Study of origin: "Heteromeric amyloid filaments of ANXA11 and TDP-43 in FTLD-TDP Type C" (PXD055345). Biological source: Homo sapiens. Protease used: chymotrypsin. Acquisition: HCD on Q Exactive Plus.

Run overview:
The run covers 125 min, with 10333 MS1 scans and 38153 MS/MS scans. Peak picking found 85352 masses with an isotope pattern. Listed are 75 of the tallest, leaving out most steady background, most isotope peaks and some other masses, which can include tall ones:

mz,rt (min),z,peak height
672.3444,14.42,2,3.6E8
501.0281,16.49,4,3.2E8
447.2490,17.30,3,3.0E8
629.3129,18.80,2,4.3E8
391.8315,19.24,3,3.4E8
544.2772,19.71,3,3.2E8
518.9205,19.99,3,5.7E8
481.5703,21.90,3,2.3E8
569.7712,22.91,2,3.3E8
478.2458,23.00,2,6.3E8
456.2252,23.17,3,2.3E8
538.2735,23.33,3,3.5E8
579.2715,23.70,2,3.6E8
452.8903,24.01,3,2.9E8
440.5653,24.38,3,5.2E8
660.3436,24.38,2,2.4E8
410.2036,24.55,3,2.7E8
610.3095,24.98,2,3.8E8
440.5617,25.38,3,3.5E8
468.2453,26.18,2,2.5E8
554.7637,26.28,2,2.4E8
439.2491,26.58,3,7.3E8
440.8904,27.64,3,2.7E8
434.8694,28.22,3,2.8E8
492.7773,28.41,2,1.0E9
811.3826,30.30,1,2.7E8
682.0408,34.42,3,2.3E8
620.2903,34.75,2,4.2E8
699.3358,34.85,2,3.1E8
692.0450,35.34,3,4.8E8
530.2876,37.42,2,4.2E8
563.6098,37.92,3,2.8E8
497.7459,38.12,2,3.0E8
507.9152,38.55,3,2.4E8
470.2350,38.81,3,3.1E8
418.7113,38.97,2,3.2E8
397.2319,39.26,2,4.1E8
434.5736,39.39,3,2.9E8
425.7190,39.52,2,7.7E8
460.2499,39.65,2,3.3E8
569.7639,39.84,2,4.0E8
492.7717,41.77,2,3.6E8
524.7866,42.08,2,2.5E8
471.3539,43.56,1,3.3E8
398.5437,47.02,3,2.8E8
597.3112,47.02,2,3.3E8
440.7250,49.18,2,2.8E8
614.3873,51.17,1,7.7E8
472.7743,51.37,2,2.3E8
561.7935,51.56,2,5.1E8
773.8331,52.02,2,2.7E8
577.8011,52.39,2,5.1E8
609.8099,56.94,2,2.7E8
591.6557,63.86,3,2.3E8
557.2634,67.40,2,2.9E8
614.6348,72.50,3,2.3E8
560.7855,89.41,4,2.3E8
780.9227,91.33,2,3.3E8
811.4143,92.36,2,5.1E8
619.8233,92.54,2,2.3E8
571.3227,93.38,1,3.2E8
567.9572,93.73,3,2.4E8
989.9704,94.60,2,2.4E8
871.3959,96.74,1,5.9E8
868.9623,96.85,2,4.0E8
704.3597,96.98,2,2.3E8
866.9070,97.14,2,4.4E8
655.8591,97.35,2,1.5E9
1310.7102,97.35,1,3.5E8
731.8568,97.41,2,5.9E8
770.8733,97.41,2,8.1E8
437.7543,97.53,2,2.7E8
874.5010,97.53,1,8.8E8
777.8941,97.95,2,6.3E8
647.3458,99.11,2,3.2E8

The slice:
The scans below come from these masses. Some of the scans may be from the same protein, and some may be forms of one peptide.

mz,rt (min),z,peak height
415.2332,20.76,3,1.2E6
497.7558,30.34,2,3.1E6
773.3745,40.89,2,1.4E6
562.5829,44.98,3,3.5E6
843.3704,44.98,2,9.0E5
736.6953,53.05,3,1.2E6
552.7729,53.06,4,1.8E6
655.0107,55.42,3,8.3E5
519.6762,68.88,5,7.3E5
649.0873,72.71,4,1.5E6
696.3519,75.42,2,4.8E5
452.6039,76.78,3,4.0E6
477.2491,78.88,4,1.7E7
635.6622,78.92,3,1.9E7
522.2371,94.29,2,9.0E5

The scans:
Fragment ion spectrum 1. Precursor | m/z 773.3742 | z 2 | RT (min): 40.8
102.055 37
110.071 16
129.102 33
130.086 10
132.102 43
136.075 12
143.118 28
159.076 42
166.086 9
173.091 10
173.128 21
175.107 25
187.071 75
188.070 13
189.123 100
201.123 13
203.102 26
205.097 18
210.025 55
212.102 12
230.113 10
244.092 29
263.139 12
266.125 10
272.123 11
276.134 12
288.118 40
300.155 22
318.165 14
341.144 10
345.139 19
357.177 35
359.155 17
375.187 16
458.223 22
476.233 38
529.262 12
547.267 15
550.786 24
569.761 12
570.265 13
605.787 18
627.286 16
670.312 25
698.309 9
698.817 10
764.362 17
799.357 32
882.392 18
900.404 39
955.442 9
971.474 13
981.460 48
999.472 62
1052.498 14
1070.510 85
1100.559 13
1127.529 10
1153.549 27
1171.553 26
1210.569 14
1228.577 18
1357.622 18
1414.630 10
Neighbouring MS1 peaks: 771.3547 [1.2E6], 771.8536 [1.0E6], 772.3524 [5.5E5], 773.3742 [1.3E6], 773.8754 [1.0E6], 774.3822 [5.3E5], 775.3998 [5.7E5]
Sequence: TTSATAHETVATGEGL
Est. probability: 0.99
Peaks accounted for: 102.055 imm(E), 110.071 imm(H), 132.102 y1, 159.076 internal SA, 173.091 internal AT, 173.128 internal TV-CO, 175.107 a2, 187.071 internal GE, 189.123 y2, 201.123 internal TV, 203.102 b2, 212.102 internal ATG-H2O, 230.113 internal ATG, 244.092 internal GEG, 272.123 b3-H2O, 288.118 internal TGE, 300.155 y3-H2O, 318.165 y3, 345.139 internal TGEG, 357.177 y4-H2O, 359.155 internal ATGE, 375.187 y4, 458.223 y5-H2O, 476.233 y5, 529.262 y6-H2O, 547.267 y6, 605.787 b13-H2O^2, 670.312 b7, 698.817 b15-H2O^2, 764.362 precursor-H2O^2, 799.357 b8, 882.392 b9-H2O, 900.404 b9, 971.474 a10, 981.460 b10-H2O, 999.472 b10, 1052.498 b11-H2O, 1070.510 b11, 1153.549 b12-H2O, 1171.553 b12, 1210.569 b13-H2O, 1228.577 b13, 1357.622 b14, 1414.630 b15

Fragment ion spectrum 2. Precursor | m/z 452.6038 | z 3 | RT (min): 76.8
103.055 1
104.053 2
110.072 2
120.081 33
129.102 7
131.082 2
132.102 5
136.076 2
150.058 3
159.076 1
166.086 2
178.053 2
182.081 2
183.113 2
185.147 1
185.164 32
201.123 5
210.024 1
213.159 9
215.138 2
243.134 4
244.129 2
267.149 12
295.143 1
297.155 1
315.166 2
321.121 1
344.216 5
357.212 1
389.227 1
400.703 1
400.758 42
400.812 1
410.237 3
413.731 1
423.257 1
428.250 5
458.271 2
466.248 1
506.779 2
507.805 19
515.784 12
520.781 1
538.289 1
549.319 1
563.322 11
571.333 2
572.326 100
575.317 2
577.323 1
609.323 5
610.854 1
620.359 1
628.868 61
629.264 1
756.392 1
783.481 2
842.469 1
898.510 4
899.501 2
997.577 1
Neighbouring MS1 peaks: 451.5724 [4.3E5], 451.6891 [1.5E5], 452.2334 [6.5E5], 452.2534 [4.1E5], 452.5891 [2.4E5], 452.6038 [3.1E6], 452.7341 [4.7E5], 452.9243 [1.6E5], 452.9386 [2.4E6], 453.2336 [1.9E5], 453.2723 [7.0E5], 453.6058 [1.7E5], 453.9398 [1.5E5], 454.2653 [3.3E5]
Sequence: VLEVDGLRRSVL
Est. probability: 0.98
Peaks accounted for: 132.102 y1, 185.164 a2, 213.159 b2, 215.138 internal LE-CO, 243.134 internal LE, 400.758 y7^2, 423.257 b4-H2O, 458.271 y8^2, 507.805 y9^2, 538.289 b5-H2O, 563.322 b10^2, 572.326 y10^2, 620.359 y11-NH3^2, 628.868 y11^2, 783.481 y7-NH3, 898.510 y8-NH3, 997.577 y9-NH3

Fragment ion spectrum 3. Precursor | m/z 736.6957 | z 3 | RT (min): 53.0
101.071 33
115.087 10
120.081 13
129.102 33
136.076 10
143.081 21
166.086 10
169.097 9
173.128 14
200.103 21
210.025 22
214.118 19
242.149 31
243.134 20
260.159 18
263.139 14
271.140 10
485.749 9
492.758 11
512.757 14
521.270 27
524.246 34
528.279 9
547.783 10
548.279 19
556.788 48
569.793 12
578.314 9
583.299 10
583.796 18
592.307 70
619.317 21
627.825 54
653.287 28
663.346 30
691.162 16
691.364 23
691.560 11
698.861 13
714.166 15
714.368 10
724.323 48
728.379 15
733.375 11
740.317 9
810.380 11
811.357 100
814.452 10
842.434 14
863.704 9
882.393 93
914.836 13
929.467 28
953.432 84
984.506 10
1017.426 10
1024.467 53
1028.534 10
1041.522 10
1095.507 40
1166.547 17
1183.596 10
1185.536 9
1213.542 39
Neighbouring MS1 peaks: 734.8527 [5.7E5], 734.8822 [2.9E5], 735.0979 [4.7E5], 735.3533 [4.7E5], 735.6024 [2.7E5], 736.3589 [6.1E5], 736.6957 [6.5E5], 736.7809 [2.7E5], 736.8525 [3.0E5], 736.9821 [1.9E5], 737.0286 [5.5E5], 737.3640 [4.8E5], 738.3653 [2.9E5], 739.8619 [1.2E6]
Sequence: KKQQEEAQAAAAAASAESRDF at M+1
Est. probability: 0.99
Peaks accounted for: 101.071 imm(Q), 115.087 internal AA-CO, 120.081 imm(F), 129.102 b2^2, 143.081 internal AA, 166.086 y1, 200.103 internal AQ, 214.118 internal AAA, 271.140 internal AQA, 485.749 b8^2, 512.757 b9-NH3^2, 521.270 b9^2, 524.246 y4, 547.783 b10-H2O^2, 548.279 b10-NH3^2, 556.788 b10^2, 583.299 b11-H2O^2, 583.796 b11-NH3^2, 592.307 b11^2, 619.317 b12-NH3^2, 627.825 b12^2, 653.287 y5, 663.346 b13^2, 698.861 b14^2, 724.323 y6, 733.375 b15-H2O^2, 811.357 y7, 842.434 b7, 882.393 y8, 953.432 y9, 1024.467 y10, 1041.522 b9, 1095.507 y11, 1166.547 y12, 1183.596 b11

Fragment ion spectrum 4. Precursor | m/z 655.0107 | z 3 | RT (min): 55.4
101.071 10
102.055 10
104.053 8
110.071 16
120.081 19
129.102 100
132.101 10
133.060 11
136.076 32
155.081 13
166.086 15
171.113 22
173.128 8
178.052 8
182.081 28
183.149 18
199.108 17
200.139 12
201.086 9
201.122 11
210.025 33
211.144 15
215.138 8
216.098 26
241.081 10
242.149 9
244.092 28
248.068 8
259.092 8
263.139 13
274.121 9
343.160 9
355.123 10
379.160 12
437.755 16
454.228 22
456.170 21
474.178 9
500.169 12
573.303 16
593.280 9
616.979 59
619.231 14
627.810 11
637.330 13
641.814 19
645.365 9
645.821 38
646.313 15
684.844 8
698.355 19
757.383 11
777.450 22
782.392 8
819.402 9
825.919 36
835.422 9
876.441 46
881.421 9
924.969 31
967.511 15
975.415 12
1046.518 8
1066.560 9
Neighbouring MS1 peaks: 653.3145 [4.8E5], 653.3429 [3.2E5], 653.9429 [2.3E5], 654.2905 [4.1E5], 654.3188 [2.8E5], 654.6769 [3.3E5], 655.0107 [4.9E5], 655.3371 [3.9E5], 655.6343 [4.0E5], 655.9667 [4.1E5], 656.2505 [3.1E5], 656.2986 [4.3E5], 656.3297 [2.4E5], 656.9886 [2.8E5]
Sequence: IPTSGC(cam)RASTGPPLIKSGY at M+1
Est. probability: 0.99
Peaks accounted for: 136.076 imm(Y), 182.081 y1, 183.149 a2, 211.144 b2, 343.160 internal PTSG, 437.755 y8^2, 454.228 y4, 616.979 y18^3, 641.814 b13^2, 698.355 b14^2, 777.450 y7, 782.392 y15^2, 825.919 y16^2, 876.441 y17^2, 924.969 y18^2

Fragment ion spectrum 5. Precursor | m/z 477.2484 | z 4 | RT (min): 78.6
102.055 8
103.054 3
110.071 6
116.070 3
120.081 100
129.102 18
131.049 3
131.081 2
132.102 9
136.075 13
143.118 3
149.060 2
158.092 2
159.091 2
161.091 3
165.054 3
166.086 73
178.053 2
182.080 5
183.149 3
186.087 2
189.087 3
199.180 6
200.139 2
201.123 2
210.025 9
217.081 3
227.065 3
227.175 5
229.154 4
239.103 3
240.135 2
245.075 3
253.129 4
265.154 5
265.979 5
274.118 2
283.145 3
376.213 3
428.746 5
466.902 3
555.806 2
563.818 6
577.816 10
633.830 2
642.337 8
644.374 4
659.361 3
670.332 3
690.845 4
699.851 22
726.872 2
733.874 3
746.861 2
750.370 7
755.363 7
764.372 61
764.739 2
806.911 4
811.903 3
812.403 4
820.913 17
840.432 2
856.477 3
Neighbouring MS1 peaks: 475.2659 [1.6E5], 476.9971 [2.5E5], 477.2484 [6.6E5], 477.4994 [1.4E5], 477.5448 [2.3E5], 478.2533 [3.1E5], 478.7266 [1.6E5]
Sequence: STGGKRKDNPIEDELVF at M+1
Est. probability: 0.90
Peaks accounted for: 102.055 imm(E), 120.081 imm(F), 161.091 a2, 166.086 y1, 189.087 b2, 217.081 internal ED-CO, 227.065 internal ED-H2O, 245.075 internal ED, 265.154 y2, 466.902 b13^3, 577.816 b11^2, 633.830 b12-NH3^2, 642.337 b12^2, 690.845 b13-H2O^2, 699.851 b13^2, 755.363 b14-H2O^2, 764.372 b14^2, 811.903 b15-H2O^2, 812.403 b15-NH3^2, 820.913 b15^2

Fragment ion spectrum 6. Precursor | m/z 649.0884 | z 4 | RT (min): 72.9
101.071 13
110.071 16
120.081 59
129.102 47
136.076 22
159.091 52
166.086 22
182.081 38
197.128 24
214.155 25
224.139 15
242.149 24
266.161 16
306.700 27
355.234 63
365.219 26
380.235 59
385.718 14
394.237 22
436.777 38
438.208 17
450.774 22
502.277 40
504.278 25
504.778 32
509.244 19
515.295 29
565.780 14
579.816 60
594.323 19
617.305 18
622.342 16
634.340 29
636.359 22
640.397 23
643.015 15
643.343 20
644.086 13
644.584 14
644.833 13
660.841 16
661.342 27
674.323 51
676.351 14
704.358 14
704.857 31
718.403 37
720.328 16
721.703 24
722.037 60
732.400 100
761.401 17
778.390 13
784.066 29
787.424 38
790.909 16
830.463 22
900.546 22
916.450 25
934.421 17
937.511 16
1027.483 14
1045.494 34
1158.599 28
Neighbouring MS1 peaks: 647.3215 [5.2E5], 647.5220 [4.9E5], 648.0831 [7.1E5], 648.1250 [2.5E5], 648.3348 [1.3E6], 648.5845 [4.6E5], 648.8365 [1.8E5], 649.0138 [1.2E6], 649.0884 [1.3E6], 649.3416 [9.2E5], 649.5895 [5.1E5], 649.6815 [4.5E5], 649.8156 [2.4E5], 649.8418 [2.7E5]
Sequence: RAEITGPDGTRLPVPVVDHKN(deam)GTY
Est. probability: 0.55
Peaks accounted for: 110.071 imm(H), 136.076 imm(Y), 182.081 y1, 565.780 y10^2, 634.340 b12^2, 644.584 precursor-H2O^4, 644.833 precursor-NH3^4, 720.328 y6, 732.400 b14^2, 830.463 b16^2, 934.421 y8, 937.511 b18^2

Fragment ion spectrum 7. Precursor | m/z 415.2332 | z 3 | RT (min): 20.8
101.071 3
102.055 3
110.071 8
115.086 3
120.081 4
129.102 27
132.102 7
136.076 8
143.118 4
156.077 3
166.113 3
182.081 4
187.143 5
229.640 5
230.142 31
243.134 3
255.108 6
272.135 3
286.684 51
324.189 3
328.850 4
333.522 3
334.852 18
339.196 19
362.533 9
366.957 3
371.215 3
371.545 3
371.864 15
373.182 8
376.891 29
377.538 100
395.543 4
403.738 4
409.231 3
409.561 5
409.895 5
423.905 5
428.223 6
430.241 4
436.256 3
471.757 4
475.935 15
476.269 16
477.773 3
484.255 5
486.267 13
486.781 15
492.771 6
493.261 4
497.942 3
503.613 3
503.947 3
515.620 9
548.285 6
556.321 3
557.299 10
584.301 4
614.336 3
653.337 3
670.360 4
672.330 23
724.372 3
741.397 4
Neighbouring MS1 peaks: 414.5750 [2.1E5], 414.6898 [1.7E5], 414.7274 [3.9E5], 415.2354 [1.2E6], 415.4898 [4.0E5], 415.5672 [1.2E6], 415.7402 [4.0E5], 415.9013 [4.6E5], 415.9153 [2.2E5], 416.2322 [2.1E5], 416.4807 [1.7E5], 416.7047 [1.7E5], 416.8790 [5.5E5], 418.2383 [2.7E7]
Sequence: DRTIADRRQL
Est. probability: 0.99
Peaks accounted for: 101.071 imm(Q), 132.102 y1, 243.134 y2-NH3, 255.108 b2-NH3, 272.135 b2, 286.684 y4^2, 373.182 b3, 376.891 y9^3, 409.231 precursor-H2O^3, 409.561 precursor-NH3^3, 409.895 precursor-NH3^3 iso1, 436.256 y7^2, 477.773 y8-H2O^2, 484.255 b8-NH3^2, 486.267 b4, 486.781 y8^2, 492.771 b8^2, 548.285 b9-NH3^2, 556.321 y9-NH3^2, 557.299 b5, 670.360 y5-NH3, 672.330 b6, 741.397 y6-NH3

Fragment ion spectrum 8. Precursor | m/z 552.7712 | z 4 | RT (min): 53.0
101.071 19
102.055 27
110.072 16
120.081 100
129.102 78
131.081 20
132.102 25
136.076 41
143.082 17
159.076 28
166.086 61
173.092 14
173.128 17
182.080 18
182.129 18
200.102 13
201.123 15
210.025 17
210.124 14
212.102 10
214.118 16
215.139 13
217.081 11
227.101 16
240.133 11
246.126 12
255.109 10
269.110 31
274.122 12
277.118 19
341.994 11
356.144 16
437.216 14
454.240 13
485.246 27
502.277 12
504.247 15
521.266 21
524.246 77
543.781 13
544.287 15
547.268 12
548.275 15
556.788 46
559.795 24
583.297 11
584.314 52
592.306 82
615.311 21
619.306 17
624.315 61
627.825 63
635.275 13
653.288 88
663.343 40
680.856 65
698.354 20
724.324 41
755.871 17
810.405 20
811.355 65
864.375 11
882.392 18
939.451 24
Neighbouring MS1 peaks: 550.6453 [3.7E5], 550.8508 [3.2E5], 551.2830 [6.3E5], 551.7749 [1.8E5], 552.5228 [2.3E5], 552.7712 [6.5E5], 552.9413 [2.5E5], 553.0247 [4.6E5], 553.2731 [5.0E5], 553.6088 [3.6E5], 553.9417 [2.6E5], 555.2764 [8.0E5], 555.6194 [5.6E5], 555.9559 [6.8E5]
Sequence: KKQQEEAQAAAAAASAESRDF at M+1
Est. probability: 0.99
Peaks accounted for: 101.071 imm(Q), 102.055 imm(E), 120.081 imm(F), 129.102 b2^2, 131.081 internal AS-CO, 143.082 internal AA, 159.076 internal AS, 166.086 y1, 200.102 internal AQ, 214.118 internal AAA, 217.081 internal ES, 437.216 y3, 521.266 b9^2, 524.246 y4, 556.788 b10^2, 583.297 b11-H2O^2, 592.306 b11^2, 627.825 b12^2, 635.275 y5-H2O, 653.288 y5, 663.343 b13^2, 724.324 y6, 811.355 y7, 864.375 y8-H2O, 882.392 y8

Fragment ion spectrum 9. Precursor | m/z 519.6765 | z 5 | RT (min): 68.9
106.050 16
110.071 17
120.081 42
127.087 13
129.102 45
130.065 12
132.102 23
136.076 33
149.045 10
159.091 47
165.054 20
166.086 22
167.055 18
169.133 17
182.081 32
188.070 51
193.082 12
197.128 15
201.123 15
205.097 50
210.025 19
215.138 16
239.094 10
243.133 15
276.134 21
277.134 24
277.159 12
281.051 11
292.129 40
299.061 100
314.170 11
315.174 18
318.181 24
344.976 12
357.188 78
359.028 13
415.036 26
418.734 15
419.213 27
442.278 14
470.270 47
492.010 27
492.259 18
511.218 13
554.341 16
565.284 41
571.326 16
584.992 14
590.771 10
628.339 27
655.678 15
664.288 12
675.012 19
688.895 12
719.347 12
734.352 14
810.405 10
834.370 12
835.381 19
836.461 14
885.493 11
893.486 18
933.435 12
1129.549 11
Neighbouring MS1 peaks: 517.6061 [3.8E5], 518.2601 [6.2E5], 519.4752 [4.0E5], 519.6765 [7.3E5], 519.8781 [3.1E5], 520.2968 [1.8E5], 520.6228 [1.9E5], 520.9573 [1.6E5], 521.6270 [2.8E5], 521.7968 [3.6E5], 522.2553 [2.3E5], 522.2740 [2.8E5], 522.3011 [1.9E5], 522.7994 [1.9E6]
Sequence: RAEITGPDGTRLPVPVVDHKNGTY at M+2
Est. probability: 0.90
Peaks accounted for: 110.071 imm(H), 136.076 imm(Y), 182.081 y1, 277.159 b5-H2O^2, 314.170 internal AEI, 315.174 internal GTR, 357.188 b3, 442.278 a4, 470.270 b4, 565.284 y10^2, 571.326 b5, 628.339 b6, 655.678 y18^3, 719.347 y6, 834.370 y7, 835.381 y7 iso1, 933.435 y8, 1129.549 y10

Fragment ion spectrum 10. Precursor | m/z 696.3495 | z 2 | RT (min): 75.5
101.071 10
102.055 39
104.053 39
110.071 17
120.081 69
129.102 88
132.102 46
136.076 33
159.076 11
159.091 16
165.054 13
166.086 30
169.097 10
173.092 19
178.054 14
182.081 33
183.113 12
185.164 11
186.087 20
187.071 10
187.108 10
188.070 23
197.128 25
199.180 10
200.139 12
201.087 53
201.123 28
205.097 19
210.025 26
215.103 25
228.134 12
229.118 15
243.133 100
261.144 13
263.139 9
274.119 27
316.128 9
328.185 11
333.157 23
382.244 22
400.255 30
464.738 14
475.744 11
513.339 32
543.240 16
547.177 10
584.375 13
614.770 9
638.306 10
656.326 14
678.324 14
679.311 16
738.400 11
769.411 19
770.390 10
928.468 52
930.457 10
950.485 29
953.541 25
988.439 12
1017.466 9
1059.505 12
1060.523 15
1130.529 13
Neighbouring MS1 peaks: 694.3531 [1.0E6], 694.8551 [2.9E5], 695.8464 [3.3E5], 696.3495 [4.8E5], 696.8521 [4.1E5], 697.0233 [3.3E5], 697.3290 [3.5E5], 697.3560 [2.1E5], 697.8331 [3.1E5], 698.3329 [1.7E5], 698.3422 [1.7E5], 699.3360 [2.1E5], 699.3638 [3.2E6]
Sequence: SAKLIANDDMAEL at M+1
Est. probability: 0.99
Peaks accounted for: 102.055 imm(E), 104.053 imm(M), 132.102 y1, 159.076 b2, 243.133 y2-H2O, 261.144 y2, 382.244 b4-H2O, 400.255 b4, 464.738 b9^2, 513.339 b5, 584.375 b6, 928.468 b9, 1059.505 b10

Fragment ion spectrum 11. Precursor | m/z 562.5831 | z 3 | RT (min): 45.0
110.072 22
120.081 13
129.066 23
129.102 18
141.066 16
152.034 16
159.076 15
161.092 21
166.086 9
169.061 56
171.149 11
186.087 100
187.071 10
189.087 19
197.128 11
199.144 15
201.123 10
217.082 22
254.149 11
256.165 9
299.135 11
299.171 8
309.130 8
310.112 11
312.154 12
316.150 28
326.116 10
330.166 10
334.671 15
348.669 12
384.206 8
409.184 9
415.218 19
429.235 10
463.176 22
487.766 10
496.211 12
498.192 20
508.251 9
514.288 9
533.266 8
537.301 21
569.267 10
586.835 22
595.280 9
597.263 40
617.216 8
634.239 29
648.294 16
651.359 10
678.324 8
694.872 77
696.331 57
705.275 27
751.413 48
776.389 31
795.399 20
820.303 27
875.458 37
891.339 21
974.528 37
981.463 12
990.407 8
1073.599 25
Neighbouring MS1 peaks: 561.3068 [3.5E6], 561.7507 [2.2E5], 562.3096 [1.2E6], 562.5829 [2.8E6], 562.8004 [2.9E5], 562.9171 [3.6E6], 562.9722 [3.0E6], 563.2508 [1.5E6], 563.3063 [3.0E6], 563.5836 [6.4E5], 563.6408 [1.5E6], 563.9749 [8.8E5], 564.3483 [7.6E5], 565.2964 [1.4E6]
Sequence: TSDGHVVVADAGNHC(cam)F
Est. probability: 0.99
Peaks accounted for: 110.072 imm(H), 120.081 imm(F), 161.092 a2, 166.086 y1, 189.087 b2, 299.135 b6^2, 309.130 internal GNH, 310.112 internal DGH, 326.116 y2, 348.669 b7^2, 409.184 internal DGHV, 463.176 y3, 498.192 b5, 569.267 a6, 597.263 b6, 617.216 y5-NH3, 634.239 y5, 678.324 b7-H2O, 696.331 b7, 705.275 y6, 795.399 b8, 820.303 y7, 891.339 y8, 981.463 b10, 990.407 y9

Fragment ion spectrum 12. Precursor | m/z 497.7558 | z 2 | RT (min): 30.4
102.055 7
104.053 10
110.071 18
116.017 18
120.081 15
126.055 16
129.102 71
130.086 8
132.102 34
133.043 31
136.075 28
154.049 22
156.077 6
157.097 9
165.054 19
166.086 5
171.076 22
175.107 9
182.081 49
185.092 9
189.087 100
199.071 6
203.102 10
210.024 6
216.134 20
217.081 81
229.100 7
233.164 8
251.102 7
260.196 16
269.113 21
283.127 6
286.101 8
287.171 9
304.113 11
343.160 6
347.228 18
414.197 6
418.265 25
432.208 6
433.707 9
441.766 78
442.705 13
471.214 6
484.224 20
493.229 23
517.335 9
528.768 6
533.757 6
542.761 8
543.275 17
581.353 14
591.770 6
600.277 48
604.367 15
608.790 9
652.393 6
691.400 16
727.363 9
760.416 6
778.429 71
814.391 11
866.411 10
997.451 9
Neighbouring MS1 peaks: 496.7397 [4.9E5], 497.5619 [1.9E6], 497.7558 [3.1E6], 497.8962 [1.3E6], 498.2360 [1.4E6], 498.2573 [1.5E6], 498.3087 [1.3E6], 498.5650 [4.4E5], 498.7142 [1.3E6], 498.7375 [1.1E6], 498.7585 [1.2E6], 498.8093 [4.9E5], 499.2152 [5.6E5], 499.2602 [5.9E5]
Sequence: SESSSVASKL
Est. probability: 0.99
Peaks accounted for: 102.055 imm(E), 132.102 y1, 189.087 a2, 199.071 b2-H2O, 217.081 b2, 260.196 y2, 286.101 b3-H2O, 287.171 internal ASK, 304.113 b3, 347.228 y3, 418.265 y4, 432.208 b9^2, 517.335 y5, 604.367 y6, 691.400 y7, 760.416 y8-H2O, 778.429 y8

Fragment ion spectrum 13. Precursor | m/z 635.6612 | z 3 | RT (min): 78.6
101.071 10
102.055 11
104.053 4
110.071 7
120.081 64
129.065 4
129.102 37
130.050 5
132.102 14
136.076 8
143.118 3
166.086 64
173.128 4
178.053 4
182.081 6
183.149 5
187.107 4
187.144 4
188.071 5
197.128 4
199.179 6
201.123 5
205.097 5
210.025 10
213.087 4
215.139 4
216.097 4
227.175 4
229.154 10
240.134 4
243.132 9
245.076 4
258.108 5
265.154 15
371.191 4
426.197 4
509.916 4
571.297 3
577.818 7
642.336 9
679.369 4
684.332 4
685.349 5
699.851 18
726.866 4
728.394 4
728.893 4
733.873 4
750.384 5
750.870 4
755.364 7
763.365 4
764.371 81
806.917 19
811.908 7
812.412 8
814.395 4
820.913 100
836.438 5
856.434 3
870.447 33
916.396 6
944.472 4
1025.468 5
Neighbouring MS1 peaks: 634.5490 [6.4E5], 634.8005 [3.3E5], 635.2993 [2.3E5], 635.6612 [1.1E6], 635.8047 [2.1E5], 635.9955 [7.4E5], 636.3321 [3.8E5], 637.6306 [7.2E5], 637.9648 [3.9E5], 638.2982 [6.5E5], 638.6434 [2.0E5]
Sequence: STGGKRKDNPIEDELVF
Est. probability: 0.90
Peaks accounted for: 102.055 imm(E), 120.081 imm(F), 166.086 y1, 215.139 internal IE-CO, 216.097 internal TGG, 243.132 internal IE, 245.076 internal ED, 265.154 y2, 577.818 b11^2, 642.336 b12^2, 699.851 b13^2, 755.364 b14-H2O^2, 764.371 b14^2, 811.908 b15-H2O^2, 812.412 b15-H2O^2 iso1, 820.913 b15^2, 870.447 b16^2

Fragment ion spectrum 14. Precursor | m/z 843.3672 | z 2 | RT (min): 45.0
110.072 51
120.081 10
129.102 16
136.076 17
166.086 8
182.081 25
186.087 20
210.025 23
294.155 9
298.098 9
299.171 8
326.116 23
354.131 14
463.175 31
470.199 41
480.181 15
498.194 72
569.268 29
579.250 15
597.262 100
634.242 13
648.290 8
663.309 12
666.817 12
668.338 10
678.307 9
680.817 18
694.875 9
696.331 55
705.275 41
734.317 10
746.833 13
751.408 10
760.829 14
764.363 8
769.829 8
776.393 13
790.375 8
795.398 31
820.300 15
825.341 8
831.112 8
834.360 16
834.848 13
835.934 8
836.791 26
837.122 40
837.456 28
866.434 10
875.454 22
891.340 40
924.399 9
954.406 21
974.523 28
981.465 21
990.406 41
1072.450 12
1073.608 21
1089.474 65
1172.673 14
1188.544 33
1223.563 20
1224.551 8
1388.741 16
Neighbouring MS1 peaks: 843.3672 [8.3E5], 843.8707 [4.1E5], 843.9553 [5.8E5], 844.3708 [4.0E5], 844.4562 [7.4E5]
The same neutral mass as scan 11, at another charge and at about the same time. The peaks in common include scan 11's y1, y2, y3, y5, y6, y7, y8 and y9.
Sequence: TSDGHVVVADAGNHC(cam)F
Est. probability: 0.99
Peaks accounted for: 110.072 imm(H), 120.081 imm(F), 166.086 y1, 294.155 internal GHV, 298.098 internal HC(cam), 326.116 y2, 463.175 y3, 470.199 a5, 480.181 b5-H2O, 498.194 b5, 569.268 a6, 579.250 b6-H2O, 597.262 b6, 634.242 y5, 663.309 y12^2, 668.338 a7, 680.817 b14^2, 696.331 b7, 705.275 y6, 760.829 b15^2, 795.398 b8, 820.300 y7, 834.360 precursor-H2O^2, 834.848 precursor-NH3^2, 866.434 b9, 891.340 y8, 981.465 b10, 990.406 y9, 1072.450 y10-NH3, 1089.474 y10, 1188.544 y11, 1223.563 b13

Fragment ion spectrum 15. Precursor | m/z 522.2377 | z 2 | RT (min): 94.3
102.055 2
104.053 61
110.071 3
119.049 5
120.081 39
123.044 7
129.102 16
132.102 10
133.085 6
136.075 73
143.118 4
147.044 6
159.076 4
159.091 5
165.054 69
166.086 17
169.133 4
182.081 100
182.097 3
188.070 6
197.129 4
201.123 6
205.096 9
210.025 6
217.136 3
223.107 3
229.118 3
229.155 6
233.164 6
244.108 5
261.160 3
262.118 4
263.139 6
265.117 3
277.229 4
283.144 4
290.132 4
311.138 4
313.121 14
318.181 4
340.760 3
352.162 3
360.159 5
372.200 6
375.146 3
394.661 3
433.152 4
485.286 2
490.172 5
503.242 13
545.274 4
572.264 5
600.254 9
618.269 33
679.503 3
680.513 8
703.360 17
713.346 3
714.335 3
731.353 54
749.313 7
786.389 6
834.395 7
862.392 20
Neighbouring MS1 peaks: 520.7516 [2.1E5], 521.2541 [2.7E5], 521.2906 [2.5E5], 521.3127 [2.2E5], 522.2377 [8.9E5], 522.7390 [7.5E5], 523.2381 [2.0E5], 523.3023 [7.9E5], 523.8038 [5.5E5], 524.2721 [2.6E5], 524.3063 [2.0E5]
Sequence: KGWMDIMY
Est. probability: 0.99
Peaks accounted for: 104.053 imm(M), 136.075 imm(Y), 159.091 imm(W), 182.081 y1, 201.123 internal DI-CO, 229.118 internal DI, 244.108 internal GW, 313.121 y2, 360.159 internal MDI, 372.200 b3, 375.146 internal GWM, 433.152 internal WMD, 490.172 internal GWMD, 503.242 b4, 600.254 b5-H2O, 618.269 b5, 703.360 a6, 713.346 b6-H2O, 731.353 b6, 834.395 a7, 862.392 b7

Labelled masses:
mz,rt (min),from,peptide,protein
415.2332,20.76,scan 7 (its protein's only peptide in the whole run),DRTIADRRQL,TTC7B (rests on one peptide)
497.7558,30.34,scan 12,SESSSVASKL,SCN2A
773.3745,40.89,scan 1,TTSATAHETVATGEGL,TRIM3
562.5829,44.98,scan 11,TSDGHVVVADAGNHC(cam)F,TRIM3
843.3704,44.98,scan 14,TSDGHVVVADAGNHC(cam)F,TRIM3
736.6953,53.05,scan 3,KKQQEEAQAAAAAASAESRDF at M+1,SCN2A
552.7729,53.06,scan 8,KKQQEEAQAAAAAASAESRDF at M+1,SCN2A
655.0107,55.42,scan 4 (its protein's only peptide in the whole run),IPTSGC(cam)RASTGPPLIKSGY at M+1,PLEKHA2 (rests on one peptide)
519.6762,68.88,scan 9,RAEITGPDGTRLPVPVVDHKNGTY at M+2,TRIM3
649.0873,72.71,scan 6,RAEITGPDGTRLPVPVVDHKN(deam)GTY (uncertain),"TRIM3, if the peptide is right"
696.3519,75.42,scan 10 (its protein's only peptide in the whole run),SAKLIANDDMAEL at M+1,TTC7B (rests on one peptide)
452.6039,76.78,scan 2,VLEVDGLRRSVL,TRIM3
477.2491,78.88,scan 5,STGGKRKDNPIEDELVF at M+1,TRIM3
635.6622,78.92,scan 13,STGGKRKDNPIEDELVF,TRIM3
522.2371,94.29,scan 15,KGWMDIMY,SCN2A (or a close relative)

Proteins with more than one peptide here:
- Scans 1, 2, 5, 9, 11, 13 and 14: 5 peptides of Tripartite motif-containing protein 3 (TRIM3, O75382). These scans cover residues 299-310, 317-332, 363-386, 458-474 and 722-737 of its 744 residues. Scan 6 may belong here too.
- Scans 3, 8, 12 and 15: 3 peptides of Sodium channel protein type 2 subunit alpha (SCN2A, Q99250). These scans cover residues 454-474, 484-493 and 1422-1429 of its 2005 residues. 1 of the peptides could also come from a close relative.
- Scans 7 and 10: 2 peptides of Tetratricopeptide repeat protein 7B (TTC7B, Q86TV6). These scans cover residues 34-46 and 633-642 of its 843 residues.